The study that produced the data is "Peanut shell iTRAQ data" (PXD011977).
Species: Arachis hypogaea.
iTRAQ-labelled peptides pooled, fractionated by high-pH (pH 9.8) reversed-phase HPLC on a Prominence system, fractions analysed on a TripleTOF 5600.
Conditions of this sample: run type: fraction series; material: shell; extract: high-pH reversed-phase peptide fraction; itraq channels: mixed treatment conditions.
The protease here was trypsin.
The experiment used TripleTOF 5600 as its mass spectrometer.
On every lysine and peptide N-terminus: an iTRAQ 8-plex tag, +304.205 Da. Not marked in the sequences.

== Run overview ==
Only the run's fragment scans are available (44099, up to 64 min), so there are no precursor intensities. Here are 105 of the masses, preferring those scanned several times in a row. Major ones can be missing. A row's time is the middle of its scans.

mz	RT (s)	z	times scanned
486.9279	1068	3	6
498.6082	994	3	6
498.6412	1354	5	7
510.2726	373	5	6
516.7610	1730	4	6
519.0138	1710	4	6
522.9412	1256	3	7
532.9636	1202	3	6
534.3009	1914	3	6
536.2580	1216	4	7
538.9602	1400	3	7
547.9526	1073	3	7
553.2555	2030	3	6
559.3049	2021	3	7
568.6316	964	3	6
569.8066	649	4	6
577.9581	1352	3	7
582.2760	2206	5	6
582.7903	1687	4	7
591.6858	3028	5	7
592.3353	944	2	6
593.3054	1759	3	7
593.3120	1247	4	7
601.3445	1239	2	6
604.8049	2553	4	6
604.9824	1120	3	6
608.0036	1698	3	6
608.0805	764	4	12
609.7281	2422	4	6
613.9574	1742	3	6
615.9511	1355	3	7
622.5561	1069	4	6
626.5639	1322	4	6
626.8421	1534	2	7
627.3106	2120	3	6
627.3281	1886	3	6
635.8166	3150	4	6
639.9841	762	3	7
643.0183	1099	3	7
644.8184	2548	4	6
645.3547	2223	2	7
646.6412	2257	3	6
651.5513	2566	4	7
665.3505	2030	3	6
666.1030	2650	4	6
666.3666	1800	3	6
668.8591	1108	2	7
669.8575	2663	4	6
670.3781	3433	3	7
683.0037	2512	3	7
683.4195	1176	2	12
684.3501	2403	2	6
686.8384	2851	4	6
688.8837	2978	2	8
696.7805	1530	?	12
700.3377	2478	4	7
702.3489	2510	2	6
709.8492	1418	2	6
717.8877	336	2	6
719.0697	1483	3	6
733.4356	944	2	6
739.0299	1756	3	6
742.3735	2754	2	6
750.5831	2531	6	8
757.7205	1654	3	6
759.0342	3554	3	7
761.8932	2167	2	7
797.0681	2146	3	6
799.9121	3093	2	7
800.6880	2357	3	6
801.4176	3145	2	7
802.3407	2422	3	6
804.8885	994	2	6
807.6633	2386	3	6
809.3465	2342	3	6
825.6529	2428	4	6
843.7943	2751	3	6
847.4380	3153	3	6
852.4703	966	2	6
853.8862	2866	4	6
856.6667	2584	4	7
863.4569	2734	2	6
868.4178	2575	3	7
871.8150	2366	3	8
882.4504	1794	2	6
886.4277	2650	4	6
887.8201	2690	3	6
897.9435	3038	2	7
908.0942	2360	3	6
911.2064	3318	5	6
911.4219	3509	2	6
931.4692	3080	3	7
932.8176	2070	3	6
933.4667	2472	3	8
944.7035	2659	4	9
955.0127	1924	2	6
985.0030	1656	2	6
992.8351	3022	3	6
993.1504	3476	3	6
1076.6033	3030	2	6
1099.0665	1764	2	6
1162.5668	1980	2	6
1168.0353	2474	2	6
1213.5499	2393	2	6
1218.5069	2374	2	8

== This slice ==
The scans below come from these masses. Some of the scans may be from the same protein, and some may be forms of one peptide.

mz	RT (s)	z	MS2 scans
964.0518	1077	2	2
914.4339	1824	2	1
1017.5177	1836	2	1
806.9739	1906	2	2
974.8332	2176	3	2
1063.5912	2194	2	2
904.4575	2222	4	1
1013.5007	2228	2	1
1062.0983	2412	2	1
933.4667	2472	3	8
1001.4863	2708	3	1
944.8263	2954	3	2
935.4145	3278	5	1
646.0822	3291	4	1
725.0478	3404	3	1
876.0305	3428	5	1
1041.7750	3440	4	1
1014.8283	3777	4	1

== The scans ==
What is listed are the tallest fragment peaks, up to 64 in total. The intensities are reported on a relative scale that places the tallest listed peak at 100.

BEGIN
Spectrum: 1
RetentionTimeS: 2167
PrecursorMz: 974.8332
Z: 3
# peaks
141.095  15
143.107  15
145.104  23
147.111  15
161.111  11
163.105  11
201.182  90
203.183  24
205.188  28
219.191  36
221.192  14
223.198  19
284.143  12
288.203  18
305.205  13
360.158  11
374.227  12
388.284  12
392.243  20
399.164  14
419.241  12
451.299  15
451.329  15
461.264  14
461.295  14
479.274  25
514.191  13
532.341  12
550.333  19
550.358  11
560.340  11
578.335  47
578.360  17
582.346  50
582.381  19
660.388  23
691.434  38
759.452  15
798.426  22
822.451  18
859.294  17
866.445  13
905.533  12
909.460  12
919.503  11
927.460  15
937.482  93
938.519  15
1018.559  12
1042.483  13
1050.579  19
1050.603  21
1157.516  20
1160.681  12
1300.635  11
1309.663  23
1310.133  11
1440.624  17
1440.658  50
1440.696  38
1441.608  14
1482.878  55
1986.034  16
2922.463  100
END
Matched peaks: [(582.346, "y2"), (798.426, "y4"), (927.460, "y5"), (1042.483, "y6"), (1157.516, "y7"), (1440.658, "y9"), (1986.034, "y11"), (392.243, "b1"), (479.274, "b2"), (578.335, "b3"), (691.434, "b4"), (822.451, "b5"), (937.482, "b6"), (1050.579, "b7"), (1482.878, "b8"), (909.460, "y5-H2O"), (461.264, "b2-H2O"), (560.340, "b3-H2O"), (919.503, "b6-H2O"), (550.358, "a3"), (360.158, "internal LMD"), (399.164, "internal PWD"), (514.191, "internal PWDD")]
Candidate: SSVLMDIKPWDDETDMK - 99%
Source protein: Translation elongation factor EF1B beta/delta subunit guanine nucleotide exchange domain-containing protein (Ahy_B09g095099, A0A444XCY9)

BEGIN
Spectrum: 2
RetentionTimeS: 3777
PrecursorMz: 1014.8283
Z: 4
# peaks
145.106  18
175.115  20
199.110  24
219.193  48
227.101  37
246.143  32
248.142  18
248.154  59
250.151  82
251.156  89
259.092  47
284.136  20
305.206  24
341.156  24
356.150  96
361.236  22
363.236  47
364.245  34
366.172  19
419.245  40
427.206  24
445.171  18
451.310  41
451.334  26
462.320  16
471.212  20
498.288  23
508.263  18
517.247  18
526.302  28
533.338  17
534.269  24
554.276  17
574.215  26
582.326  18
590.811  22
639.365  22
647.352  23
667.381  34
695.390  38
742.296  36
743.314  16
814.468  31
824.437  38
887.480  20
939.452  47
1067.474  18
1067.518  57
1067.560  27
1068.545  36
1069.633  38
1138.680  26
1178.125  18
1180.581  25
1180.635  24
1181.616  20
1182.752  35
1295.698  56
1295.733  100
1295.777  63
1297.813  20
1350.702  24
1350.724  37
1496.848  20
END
Matched peaks: [(451.310, "y1"), (1182.752, "y5"), (1297.813, "y6"), (1138.680, "y15++"), (419.245, "b1"), (582.326, "b2"), (695.390, "b3"), (824.437, "b4"), (939.452, "b5"), (1067.518, "b6"), (1180.635, "b7"), (1350.724, "b9")]
Candidate: NYLEDQLLGFALVPLSEVLLVQDGKLEK - 90%
Source protein: C2 domain-containing protein (Ahy_A01g004639, A0A445EWQ0)

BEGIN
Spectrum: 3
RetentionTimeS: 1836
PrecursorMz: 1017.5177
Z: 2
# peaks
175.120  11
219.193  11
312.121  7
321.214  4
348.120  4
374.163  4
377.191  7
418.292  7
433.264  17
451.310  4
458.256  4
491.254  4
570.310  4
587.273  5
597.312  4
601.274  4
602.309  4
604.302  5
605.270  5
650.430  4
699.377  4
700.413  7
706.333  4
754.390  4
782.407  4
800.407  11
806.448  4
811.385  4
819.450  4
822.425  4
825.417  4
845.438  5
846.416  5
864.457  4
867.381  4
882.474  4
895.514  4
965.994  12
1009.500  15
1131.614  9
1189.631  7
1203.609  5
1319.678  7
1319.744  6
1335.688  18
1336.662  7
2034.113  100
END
Matched peaks: [(175.120, "y1"), (604.302, "y5"), (845.438, "y7"), (1335.688, "y11"), (433.264, "b1"), (699.377, "b3"), (800.407, "b4"), (1189.631, "b7"), (587.273, "y5-NH3"), (782.407, "b4-H2O"), (864.457, "b12-NH3++")]
Candidate: QHETELFLQNLSDR - 90%
Source protein: BAG domain-containing protein (Ahy_B03g067376, A0A445A6Q1)

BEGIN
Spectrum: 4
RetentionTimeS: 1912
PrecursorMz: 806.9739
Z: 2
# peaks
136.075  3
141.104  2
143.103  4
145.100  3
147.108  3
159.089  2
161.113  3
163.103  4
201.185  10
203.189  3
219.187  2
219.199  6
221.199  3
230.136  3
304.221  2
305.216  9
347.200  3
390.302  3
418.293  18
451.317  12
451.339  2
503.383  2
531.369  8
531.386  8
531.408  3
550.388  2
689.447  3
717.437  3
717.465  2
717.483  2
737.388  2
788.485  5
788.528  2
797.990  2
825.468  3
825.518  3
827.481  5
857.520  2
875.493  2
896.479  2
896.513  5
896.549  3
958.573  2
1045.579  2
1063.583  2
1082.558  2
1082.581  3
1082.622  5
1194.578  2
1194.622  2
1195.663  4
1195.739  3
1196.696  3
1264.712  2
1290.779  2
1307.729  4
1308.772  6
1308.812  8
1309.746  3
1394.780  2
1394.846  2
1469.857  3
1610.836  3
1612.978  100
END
Matched peaks: [(451.317, "y1"), (550.388, "y2"), (825.518, "y5"), (896.549, "y6"), (1082.622, "y7"), (418.293, "b1"), (531.386, "b2"), (717.465, "b3"), (788.485, "b4"), (857.520, "b5-H2O"), (958.573, "b6-H2O"), (1045.579, "b7-H2O"), (390.302, "a1"), (503.383, "a2"), (797.990, "precursor-H2O++"), (305.216, "tag ion")]
Candidate: LLWASTSVK - 99%
Source protein: Uncharacterized protein (Ahy_A04g017076, A0A445D9V9)

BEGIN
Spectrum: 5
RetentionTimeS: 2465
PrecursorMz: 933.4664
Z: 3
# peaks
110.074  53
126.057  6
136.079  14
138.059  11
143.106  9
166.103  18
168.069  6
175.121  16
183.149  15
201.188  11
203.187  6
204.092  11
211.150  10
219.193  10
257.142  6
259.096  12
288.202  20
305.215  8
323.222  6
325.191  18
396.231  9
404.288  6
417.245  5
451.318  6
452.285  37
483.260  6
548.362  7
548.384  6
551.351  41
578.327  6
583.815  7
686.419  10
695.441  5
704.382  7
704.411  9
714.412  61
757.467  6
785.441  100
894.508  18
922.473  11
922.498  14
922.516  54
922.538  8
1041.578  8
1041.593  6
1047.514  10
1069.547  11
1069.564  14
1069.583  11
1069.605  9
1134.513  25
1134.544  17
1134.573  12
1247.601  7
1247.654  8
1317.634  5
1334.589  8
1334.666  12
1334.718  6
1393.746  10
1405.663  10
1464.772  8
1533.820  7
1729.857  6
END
Matched peaks: [(175.121, "y1"), (288.202, "y2"), (417.245, "y3"), (704.382, "y6"), (1047.514, "y9"), (1134.544, "y10"), (1247.601, "y11"), (1334.666, "y12"), (1729.857, "y16"), (452.285, "b1"), (551.351, "b2"), (714.412, "b3"), (785.441, "b4"), (922.516, "b5"), (1069.583, "b6"), (583.815, "b7++"), (1393.746, "b9"), (1464.772, "b10"), (1317.634, "y12-NH3"), (1533.820, "b11-H2O"), (686.419, "a3"), (894.508, "a5"), (1041.578, "a6")]
Candidate: FVYAHFPINASISNNN[+0.9840]SSIEIR - 50% / FVYAHFPINASISNN[+0.9840]NSSIEIR - 25% / FVYAHFPINASISN[+0.9840]NNSSIEIR - 20%
Too few site-determining ions to place the modification firmly.
Source protein: Large ribosomal subunit protein uL6 alpha-beta domain-containing protein (Ahy_B04g069768, A0A444ZDI4)

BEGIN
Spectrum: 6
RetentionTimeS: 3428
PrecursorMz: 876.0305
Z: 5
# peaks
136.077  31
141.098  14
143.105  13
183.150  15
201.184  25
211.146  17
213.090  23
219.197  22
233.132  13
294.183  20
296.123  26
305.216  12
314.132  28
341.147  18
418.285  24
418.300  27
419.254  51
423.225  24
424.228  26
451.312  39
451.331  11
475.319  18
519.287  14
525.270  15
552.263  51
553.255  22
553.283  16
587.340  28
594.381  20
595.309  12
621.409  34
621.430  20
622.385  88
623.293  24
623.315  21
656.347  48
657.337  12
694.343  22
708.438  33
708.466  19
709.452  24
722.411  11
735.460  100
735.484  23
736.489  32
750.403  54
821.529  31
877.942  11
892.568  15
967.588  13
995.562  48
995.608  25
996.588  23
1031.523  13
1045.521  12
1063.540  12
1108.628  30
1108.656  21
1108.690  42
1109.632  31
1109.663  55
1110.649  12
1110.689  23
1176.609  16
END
Matched peaks: [(519.287, "y5"), (656.347, "y6"), (1031.523, "y9"), (553.283, "y15+++"), (877.942, "y16++"), (419.254, "b1"), (587.340, "b3"), (750.403, "b4"), (1063.540, "b7"), (1176.609, "b8"), (1045.521, "b7-H2O"), (722.411, "a4"), (136.077, "imm Y")]
Candidate: NPAYPDTLYVAPLIGPDTVSTMPDQALQAFIDHGTVSR via the M+1 peak - 90%
Source protein: Uncharacterized protein (Ahy_A04g017076, A0A445D9V9)

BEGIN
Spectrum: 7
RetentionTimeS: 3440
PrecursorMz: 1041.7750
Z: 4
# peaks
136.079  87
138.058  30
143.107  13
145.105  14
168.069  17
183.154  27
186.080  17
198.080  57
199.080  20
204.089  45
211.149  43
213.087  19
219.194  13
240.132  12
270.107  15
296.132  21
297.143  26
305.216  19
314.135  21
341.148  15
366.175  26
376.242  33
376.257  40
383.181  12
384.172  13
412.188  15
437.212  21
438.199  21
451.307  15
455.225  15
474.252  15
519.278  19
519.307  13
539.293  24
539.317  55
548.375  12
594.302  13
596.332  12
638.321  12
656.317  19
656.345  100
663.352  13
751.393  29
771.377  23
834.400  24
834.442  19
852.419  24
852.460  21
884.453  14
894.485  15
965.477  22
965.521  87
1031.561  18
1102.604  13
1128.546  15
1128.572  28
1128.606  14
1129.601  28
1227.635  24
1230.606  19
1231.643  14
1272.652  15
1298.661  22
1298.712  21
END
Matched peaks: [(656.345, "y6"), (771.377, "y7"), (884.453, "y8"), (1230.606, "y11"), (376.257, "b1"), (539.317, "b2"), (751.393, "b4"), (965.521, "b6"), (1128.572, "b7"), (1227.635, "b8"), (1298.712, "b9"), (663.352, "y12-H2O++"), (1128.546, "y21-H2O++"), (834.442, "b5-H2O"), (270.107, "internal GPD"), (296.132, "internal HGT"), (314.135, "internal PDT"), (366.175, "internal IDH"), (136.079, "imm Y")]
Candidate: AYPDTLYVAPLIGPDTVSTMPDQALQAFIDHGTVSR - 90%
Source protein: Uncharacterized protein (Ahy_A04g017076, A0A445D9V9)

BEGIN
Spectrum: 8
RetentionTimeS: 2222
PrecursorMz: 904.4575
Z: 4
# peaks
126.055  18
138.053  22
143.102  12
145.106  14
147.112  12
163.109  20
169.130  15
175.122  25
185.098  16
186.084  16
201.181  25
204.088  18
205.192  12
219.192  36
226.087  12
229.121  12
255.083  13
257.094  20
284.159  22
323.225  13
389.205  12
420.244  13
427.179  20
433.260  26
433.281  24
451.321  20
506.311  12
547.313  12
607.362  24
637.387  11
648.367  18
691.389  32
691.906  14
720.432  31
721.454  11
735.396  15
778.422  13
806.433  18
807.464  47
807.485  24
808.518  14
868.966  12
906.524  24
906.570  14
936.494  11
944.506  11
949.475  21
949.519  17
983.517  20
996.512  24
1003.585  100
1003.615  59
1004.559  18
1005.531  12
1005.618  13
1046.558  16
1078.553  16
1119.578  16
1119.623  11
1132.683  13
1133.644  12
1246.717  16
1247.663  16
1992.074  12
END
Matched peaks: [(175.122, "y1"), (506.311, "y4"), (607.362, "y5"), (720.432, "y6"), (807.464, "y7"), (906.524, "y8"), (1003.585, "y9"), (547.313, "b2"), (648.367, "b3"), (735.396, "b4"), (949.475, "b6"), (691.389, "b7++"), (868.966, "b10++"), (1005.531, "b13++"), (1119.578, "b15++"), (1992.074, "b13-H2O"), (996.512, "b13-H2O++"), (1046.558, "b14-NH3++"), (284.159, "internal PVS"), (427.179, "internal PEEA")]
Candidate: QNTSVDKPEEATTVEMNEPVSLTFALR - 99%
Source protein: DNA sliding clamp PCNA (Ahy_A01g004467, A0A445EW63)

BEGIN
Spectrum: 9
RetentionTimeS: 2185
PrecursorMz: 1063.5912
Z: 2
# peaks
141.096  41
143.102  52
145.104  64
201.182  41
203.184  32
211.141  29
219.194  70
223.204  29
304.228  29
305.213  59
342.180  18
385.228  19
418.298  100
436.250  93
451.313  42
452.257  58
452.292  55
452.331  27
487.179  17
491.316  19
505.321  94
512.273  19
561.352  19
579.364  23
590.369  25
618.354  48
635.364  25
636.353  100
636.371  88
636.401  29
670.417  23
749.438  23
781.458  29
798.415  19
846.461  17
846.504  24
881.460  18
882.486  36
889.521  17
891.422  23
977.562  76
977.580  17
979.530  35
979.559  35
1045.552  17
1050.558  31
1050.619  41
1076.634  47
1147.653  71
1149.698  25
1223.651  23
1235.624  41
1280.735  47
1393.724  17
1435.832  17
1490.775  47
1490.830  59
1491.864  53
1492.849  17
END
Matched peaks: [(451.313, "y1"), (781.458, "y4"), (882.486, "y5"), (979.559, "y6"), (1490.830, "y11"), (418.298, "b1"), (505.321, "b2"), (636.371, "b3"), (846.504, "b5"), (977.562, "b6"), (1076.634, "b7"), (1147.653, "b8"), (846.461, "y13-NH3++"), (618.354, "b3-H2O"), (305.213, "tag ion")]
Candidate: ISMPIMVAPTAMQK - 99%
Source protein: (S)-2-hydroxy-acid oxidase (Ahy_B03g061888, A0A444ZSC4)

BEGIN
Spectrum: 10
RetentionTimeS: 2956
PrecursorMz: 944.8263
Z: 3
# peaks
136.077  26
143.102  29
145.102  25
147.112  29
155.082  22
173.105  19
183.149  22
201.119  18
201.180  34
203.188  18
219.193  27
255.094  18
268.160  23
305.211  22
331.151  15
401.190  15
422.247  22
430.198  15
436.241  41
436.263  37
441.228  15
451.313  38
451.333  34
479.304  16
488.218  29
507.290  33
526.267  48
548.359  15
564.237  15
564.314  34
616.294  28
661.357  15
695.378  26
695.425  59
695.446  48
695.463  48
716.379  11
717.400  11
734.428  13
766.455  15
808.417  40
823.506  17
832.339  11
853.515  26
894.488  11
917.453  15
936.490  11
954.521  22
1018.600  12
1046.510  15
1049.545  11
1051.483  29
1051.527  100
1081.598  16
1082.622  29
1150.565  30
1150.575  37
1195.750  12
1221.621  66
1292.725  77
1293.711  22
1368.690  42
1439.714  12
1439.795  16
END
Matched peaks: [(451.313, "y1"), (695.446, "y3"), (853.515, "y5"), (1082.622, "y8"), (507.290, "b2"), (564.314, "b3"), (661.357, "b4"), (808.417, "b5"), (936.490, "b6"), (1051.527, "b7"), (1150.575, "b8"), (1221.621, "b9"), (1368.690, "b10"), (1439.714, "b11"), (479.304, "a2"), (305.211, "tag ion")]
Candidate: MAGPFQDVAFATPIGATSAPFK - 99%
Source protein: Peptidyl-prolyl cis-trans isomerase (Ahy_B03g068852, A0A0A6ZDY1)

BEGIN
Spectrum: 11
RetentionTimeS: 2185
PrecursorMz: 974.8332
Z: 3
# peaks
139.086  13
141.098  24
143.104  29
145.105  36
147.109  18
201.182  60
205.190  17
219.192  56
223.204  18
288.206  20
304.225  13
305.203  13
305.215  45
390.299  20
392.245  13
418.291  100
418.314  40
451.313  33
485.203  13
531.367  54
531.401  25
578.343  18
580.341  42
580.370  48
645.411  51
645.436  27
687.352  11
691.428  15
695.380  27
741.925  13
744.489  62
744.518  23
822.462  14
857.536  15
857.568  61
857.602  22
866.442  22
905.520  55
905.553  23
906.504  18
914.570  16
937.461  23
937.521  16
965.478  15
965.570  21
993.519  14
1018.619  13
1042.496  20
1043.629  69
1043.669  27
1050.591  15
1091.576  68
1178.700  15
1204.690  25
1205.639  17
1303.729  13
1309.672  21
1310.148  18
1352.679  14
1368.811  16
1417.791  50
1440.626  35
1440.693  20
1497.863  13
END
Same precursor as scan 1 and at about the same time. Shared peaks include scan 1's b1, b3, b4, b5, b7 and y6.
Matched peaks: [(451.313, "y1"), (1042.496, "y6"), (993.519, "y11++"), (392.245, "b1"), (578.343, "b3"), (691.428, "b4"), (822.462, "b5"), (1050.591, "b7")]
Candidate: SSVLMDIKPWDDETDMK - 90%
Source protein: Translation elongation factor EF1B beta/delta subunit guanine nucleotide exchange domain-containing protein (Ahy_B09g095099, A0A444XCY9)
Likely co-fragmented peptide: IINVIGEPIDEK (2+, m/z 974.57): y3 695.380, b4 744.489, b5 857.568, y5 905.520, b7 1043.629, y7 1091.576, y9 1303.729

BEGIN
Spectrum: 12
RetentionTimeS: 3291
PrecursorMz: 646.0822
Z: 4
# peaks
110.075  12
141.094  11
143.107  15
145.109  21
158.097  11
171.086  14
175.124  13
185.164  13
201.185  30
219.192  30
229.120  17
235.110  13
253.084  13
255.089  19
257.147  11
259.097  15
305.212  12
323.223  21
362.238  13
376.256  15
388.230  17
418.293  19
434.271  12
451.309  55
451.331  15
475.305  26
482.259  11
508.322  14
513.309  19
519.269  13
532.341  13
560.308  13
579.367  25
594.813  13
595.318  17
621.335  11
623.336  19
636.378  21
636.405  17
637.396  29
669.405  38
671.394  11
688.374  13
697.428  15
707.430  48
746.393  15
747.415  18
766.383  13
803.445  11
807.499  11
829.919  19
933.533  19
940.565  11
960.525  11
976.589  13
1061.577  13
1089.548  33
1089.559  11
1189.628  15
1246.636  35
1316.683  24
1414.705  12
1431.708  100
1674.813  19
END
Matched peaks: [(451.309, "y1"), (376.256, "b1"), (532.341, "b3"), (669.405, "b4"), (960.525, "b7"), (1089.559, "b8"), (594.813, "b9++"), (623.336, "b10++"), (1316.683, "b11"), (1431.708, "b12"), (688.374, "y13-H2O++"), (305.212, "tag ion"), (595.318, "b9++ 13C")]
Candidate: AVGHAGYEVGADASGVVSGAAK - 85%
Source protein: Uncharacterized protein (DS421_19g665770, A0A6B9VBK0)

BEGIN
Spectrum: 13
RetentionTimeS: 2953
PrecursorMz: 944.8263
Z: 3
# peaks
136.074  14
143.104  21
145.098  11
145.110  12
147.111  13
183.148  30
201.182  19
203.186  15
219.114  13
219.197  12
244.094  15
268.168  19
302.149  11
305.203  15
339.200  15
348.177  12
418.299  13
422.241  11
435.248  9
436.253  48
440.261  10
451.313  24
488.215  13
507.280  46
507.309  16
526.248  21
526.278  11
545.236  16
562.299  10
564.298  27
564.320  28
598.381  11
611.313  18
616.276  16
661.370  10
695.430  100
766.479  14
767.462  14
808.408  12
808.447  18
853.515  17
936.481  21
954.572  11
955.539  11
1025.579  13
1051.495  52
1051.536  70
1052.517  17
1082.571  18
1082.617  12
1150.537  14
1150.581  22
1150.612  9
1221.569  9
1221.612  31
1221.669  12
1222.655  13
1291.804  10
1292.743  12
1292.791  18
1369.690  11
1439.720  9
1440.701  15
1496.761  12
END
Same precursor as scan 10 and at about the same time. The peaks in common include that scan's b7, b8, b9, b11, y1, y3, y5 and y8.
Matched peaks: [(451.313, "y1"), (598.381, "y2"), (695.430, "y3"), (766.479, "y4"), (853.515, "y5"), (954.572, "y6"), (1025.579, "y7"), (1082.617, "y8"), (1292.743, "y10"), (436.253, "b1"), (507.280, "b2"), (564.320, "b3"), (661.370, "b4"), (808.447, "b5"), (936.481, "b6"), (1051.536, "b7"), (1150.581, "b8"), (1221.612, "b9"), (1439.720, "b11"), (302.149, "internal GPF"), (339.200, "internal PIGA"), (488.215, "internal PFQD")]
Candidate: MAGPFQDVAFATPIGATSAPFK - 99%
Source protein: Peptidyl-prolyl cis-trans isomerase (Ahy_B03g068852, A0A0A6ZDY1)

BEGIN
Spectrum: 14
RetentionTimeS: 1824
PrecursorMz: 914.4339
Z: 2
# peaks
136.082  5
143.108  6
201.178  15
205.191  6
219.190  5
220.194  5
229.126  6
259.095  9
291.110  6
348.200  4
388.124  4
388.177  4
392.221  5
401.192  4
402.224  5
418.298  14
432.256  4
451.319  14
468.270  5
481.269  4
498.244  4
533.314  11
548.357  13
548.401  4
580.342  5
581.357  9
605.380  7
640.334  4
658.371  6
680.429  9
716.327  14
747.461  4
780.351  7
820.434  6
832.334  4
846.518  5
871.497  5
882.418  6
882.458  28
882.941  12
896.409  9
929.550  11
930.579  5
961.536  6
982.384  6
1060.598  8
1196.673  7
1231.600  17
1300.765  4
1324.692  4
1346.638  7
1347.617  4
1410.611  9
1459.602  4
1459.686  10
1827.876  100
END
Matched peaks: [(982.384, "y8"), (1410.611, "y12"), (418.298, "b1"), (533.314, "b2"), (747.461, "b4"), (846.518, "b5"), (229.126, "y2-NH3"), (716.327, "y6-CH4SO"), (882.458, "precursor-CH4SO++")]
Candidate: IDTLVSDEEM[+15.9949]EAR - 90%
Source protein: dihydroxy-acid dehydratase (Ahy_A04g021271, A0A445DJW8)

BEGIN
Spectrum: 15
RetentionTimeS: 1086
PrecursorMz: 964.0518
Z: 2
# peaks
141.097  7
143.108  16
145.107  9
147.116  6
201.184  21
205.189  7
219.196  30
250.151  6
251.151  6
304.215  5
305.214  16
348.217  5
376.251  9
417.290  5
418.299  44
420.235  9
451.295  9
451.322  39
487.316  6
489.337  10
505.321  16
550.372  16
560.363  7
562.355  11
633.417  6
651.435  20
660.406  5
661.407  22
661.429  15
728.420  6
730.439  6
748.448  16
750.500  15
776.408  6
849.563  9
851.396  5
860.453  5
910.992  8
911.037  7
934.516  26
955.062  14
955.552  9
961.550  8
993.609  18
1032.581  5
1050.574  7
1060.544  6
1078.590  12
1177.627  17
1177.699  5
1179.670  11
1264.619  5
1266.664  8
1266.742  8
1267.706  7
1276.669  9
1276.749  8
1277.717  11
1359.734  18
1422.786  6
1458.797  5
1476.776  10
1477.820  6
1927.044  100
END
Matched peaks: [(451.322, "y1"), (651.435, "y3"), (750.500, "y4"), (849.563, "y5"), (993.609, "y7"), (1179.670, "y9"), (1266.742, "y10"), (1422.786, "y12"), (418.299, "b1"), (505.321, "b2"), (562.355, "b3"), (661.429, "b4"), (748.448, "b5"), (934.516, "b7"), (1177.627, "b10"), (633.417, "y3-H2O"), (487.316, "b2-H2O"), (730.439, "b5-H2O"), (1060.544, "b9-H2O"), (1359.734, "b12-H2O"), (1458.797, "b13-H2O"), (955.062, "precursor-H2O++"), (955.552, "precursor-NH3++"), (305.214, "tag ion")]
Candidate: ISGVSGEGSVVTVK - 99%
Source protein: Translation elongation factor EF1B beta/delta subunit guanine nucleotide exchange domain-containing protein (Ahy_B09g095099, A0A444XCY9)

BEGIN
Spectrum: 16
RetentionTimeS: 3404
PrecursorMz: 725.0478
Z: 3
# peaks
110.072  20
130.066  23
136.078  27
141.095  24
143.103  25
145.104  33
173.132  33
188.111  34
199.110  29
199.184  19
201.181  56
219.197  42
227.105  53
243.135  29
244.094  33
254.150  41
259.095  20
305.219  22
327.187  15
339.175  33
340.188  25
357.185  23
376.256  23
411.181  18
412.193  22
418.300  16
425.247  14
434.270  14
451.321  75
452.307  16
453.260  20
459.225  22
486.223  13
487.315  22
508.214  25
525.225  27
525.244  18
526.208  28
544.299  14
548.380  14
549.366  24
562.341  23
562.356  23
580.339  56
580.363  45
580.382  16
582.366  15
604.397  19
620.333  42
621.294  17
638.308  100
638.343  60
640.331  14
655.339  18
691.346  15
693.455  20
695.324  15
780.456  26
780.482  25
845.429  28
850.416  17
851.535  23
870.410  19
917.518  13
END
Matched peaks: nothing assigned
Candidate: unassigned

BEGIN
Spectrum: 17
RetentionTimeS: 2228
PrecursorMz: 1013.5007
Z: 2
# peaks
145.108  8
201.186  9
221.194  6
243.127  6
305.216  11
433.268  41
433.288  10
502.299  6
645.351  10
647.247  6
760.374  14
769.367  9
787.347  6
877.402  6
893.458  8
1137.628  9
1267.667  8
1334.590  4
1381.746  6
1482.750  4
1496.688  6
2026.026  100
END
Matched peaks: [(1137.628, "y10"), (1496.688, "y13"), (433.268, "b1"), (645.351, "b3"), (760.374, "b4")]
Candidate: QPDDEFLAQVSMVSR - 90%
Source protein: non-specific serine/threonine protein kinase (Ahy_B06g080774, A0A444YIX7)

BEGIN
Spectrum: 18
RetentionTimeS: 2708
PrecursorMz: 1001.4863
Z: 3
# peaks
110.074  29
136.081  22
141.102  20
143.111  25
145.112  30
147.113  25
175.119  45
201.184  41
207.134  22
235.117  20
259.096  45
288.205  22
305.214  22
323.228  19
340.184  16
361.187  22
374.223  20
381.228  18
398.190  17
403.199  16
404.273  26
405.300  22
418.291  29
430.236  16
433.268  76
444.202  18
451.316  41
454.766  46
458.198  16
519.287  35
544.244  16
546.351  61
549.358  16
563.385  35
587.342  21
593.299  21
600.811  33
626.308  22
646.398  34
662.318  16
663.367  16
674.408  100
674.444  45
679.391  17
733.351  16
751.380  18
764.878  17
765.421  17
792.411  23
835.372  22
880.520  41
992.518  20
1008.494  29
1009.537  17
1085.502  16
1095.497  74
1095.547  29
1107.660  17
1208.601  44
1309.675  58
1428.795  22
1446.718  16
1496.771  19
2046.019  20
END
Matched peaks: [(175.119, "y1"), (593.299, "y5"), (1008.494, "y9"), (1095.497, "y10"), (1208.601, "y11"), (1309.675, "y12"), (433.268, "b1"), (546.351, "b2"), (674.408, "b3"), (454.766, "b5++"), (519.287, "b6++"), (600.811, "b7++"), (764.878, "b11-H2O++"), (110.074, "imm H")]
Candidate: QLQPHEYSTGTFTLSNLGMFGVDR - 90%
Source protein: Dihydrolipoamide acetyltransferase component of pyruvate dehydrogenase complex (Ahy_A09g041529, A0A445BD08)

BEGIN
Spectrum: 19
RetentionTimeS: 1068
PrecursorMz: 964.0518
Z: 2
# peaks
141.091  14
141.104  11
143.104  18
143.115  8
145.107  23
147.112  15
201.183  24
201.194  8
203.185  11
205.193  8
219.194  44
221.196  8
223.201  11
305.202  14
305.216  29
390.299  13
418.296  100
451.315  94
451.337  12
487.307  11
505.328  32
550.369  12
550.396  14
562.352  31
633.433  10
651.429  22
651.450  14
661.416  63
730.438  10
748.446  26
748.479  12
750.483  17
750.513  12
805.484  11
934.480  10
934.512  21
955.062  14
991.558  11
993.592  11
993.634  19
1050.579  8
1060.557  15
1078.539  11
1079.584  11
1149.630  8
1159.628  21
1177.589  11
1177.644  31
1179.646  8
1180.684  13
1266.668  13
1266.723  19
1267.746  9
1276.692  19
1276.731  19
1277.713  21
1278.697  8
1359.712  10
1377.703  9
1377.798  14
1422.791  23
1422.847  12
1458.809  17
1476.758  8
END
Same precursor as scan 15 and at about the same time. Recurring here: that scan's b5, b7, b10, y1, y3, y4, y10 and y12.
Matched peaks: [(451.315, "y1"), (550.396, "y2"), (651.429, "y3"), (750.513, "y4"), (993.634, "y7"), (1266.723, "y10"), (1422.791, "y12"), (418.296, "b1"), (505.328, "b2"), (562.352, "b3"), (661.416, "b4"), (748.446, "b5"), (805.484, "b6"), (934.512, "b7"), (1177.644, "b10"), (1276.692, "b11"), (633.433, "y3-H2O"), (730.438, "b5-H2O"), (1060.557, "b9-H2O"), (1159.628, "b10-H2O"), (1458.809, "b13-H2O"), (390.299, "a1"), (955.062, "precursor-H2O++")]
Candidate: ISGVSGEGSVVTVK - 99%
Source protein: Translation elongation factor EF1B beta/delta subunit guanine nucleotide exchange domain-containing protein (Ahy_B09g095099, A0A444XCY9)

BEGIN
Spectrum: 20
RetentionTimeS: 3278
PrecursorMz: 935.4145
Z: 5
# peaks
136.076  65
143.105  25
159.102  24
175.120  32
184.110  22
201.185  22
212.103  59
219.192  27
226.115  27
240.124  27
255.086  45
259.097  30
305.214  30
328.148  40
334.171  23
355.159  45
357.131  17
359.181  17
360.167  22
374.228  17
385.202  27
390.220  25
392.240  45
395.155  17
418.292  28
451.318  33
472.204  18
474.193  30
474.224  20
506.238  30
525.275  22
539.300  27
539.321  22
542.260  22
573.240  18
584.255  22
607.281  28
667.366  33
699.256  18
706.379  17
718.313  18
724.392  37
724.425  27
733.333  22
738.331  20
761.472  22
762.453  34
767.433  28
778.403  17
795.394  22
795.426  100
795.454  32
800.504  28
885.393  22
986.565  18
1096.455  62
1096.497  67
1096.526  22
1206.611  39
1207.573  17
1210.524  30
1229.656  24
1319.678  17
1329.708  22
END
Matched peaks: [(175.120, "y1"), (506.238, "y4"), (607.281, "y5"), (738.331, "y6"), (885.393, "y7"), (1096.497, "y9"), (1210.524, "y10"), (392.240, "b1"), (539.321, "b2"), (667.366, "b3"), (724.392, "b4"), (795.426, "b5"), (1206.611, "b9"), (1319.678, "b10"), (706.379, "b4-H2O"), (778.403, "b5-NH3"), (767.433, "a5"), (355.159, "internal PQE"), (136.076, "imm Y"), (305.214, "tag ion")]
Candidate: SFQGAPQEGIPNFDNQQYYQTMQQVMQNPNFMTMAER - 90%
Source protein: Ankyrin repeat domain-containing protein 2B (Ahy_A05g021723, A0A445CY91)

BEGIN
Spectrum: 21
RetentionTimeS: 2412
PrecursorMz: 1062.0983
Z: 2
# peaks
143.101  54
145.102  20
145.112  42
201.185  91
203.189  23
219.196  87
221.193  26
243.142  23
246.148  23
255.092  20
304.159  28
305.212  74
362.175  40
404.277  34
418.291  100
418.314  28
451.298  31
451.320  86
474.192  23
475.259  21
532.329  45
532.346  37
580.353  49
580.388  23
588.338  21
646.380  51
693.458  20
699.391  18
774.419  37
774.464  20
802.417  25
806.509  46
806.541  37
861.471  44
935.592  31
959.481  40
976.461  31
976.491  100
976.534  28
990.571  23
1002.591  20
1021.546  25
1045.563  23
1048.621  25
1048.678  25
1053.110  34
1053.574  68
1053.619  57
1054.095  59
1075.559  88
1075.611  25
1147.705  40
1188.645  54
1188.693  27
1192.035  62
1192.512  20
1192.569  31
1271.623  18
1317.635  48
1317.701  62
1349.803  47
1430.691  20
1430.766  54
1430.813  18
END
Matched peaks: [(451.320, "y1"), (580.353, "y2"), (693.458, "y3"), (806.541, "y4"), (1147.705, "y7"), (1349.803, "y9"), (418.291, "b1"), (532.346, "b2"), (646.380, "b3"), (861.471, "b5"), (976.491, "b6"), (1075.559, "b7"), (1188.645, "b8"), (1317.701, "b9"), (1430.766, "b10"), (959.481, "b6-NH3"), (1053.110, "precursor-H2O++"), (1053.619, "precursor-NH3++"), (305.212, "tag ion")]
Candidate: LNNQSDVLELLEK - 99%
Source protein: Ankyrin repeat domain-containing protein 2B (Ahy_A05g021723, A0A445CY91)

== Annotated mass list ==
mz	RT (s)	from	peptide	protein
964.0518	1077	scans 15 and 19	ISGVSGEGSVVTVK	Translation elongation factor EF1B beta/delta subunit guanine nucleotide exchange domain-containing protein (A0A444XCY9)
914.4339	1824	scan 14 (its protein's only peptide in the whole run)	IDTLVSDEEM[+15.9949]EAR	dihydroxy-acid dehydratase (A0A445DJW8) (rests on one peptide)
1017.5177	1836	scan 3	QHETELFLQNLSDR	BAG domain-containing protein (A0A445A6Q1)
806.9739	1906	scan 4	LLWASTSVK	Uncharacterized protein (A0A445D9V9)
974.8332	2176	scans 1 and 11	SSVLMDIKPWDDETDMK	Translation elongation factor EF1B beta/delta subunit guanine nucleotide exchange domain-containing protein (A0A444XCY9)
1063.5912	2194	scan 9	ISMPIMVAPTAMQK	(S)-2-hydroxy-acid oxidase (A0A444ZSC4)
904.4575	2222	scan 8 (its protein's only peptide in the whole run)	QNTSVDKPEEATTVEMNEPVSLTFALR	DNA sliding clamp PCNA (A0A445EW63) (rests on one peptide)
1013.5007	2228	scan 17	QPDDEFLAQVSMVSR	non-specific serine/threonine protein kinase (A0A444YIX7)
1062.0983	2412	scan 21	LNNQSDVLELLEK	Ankyrin repeat domain-containing protein 2B (A0A445CY91)
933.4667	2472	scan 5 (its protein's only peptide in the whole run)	FVYAHFPINASISNNN[+0.9840]SSIEIR (site uncertain)	Large ribosomal subunit protein uL6 alpha-beta domain-containing protein (A0A444ZDI4) (rests on one peptide)
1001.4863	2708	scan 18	QLQPHEYSTGTFTLSNLGMFGVDR	Dihydrolipoamide acetyltransferase component of pyruvate dehydrogenase complex (A0A445BD08)
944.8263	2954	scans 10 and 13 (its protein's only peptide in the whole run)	MAGPFQDVAFATPIGATSAPFK	Peptidyl-prolyl cis-trans isomerase (A0A0A6ZDY1) (rests on one peptide)
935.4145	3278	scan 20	SFQGAPQEGIPNFDNQQYYQTMQQVMQNPNFMTMAER	Ankyrin repeat domain-containing protein 2B (A0A445CY91)
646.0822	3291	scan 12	AVGHAGYEVGADASGVVSGAAK	Uncharacterized protein (A0A6B9VBK0)
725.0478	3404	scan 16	no label	-
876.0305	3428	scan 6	NPAYPDTLYVAPLIGPDTVSTMPDQALQAFIDHGTVSR via the M+1 peak	Uncharacterized protein (A0A445D9V9)
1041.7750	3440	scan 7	AYPDTLYVAPLIGPDTVSTMPDQALQAFIDHGTVSR	Uncharacterized protein (A0A445D9V9)
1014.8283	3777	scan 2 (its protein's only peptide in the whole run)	NYLEDQLLGFALVPLSEVLLVQDGKLEK	C2 domain-containing protein (A0A445EWQ0) (rests on one peptide)

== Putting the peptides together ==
- Scans 1, 11, 15 and 19: 2 peptides of Translation elongation factor EF1B beta/delta subunit guanine nucleotide exchange domain-containing protein (Ahy_B09g095099, A0A444XCY9). These scans cover residues 73-86 and 147-163 of its 235 residues.
- Scans 4, 6 and 7: 3 peptides of Uncharacterized protein (Ahy_A04g017076, A0A445D9V9). These scans cover residues 330-376 of its 436 residues.
- Scans 20 and 21: 2 peptides of Ankyrin repeat domain-containing protein 2B (Ahy_A05g021723, A0A445CY91). These scans cover residues 86-122 and 329-341 of its 345 residues.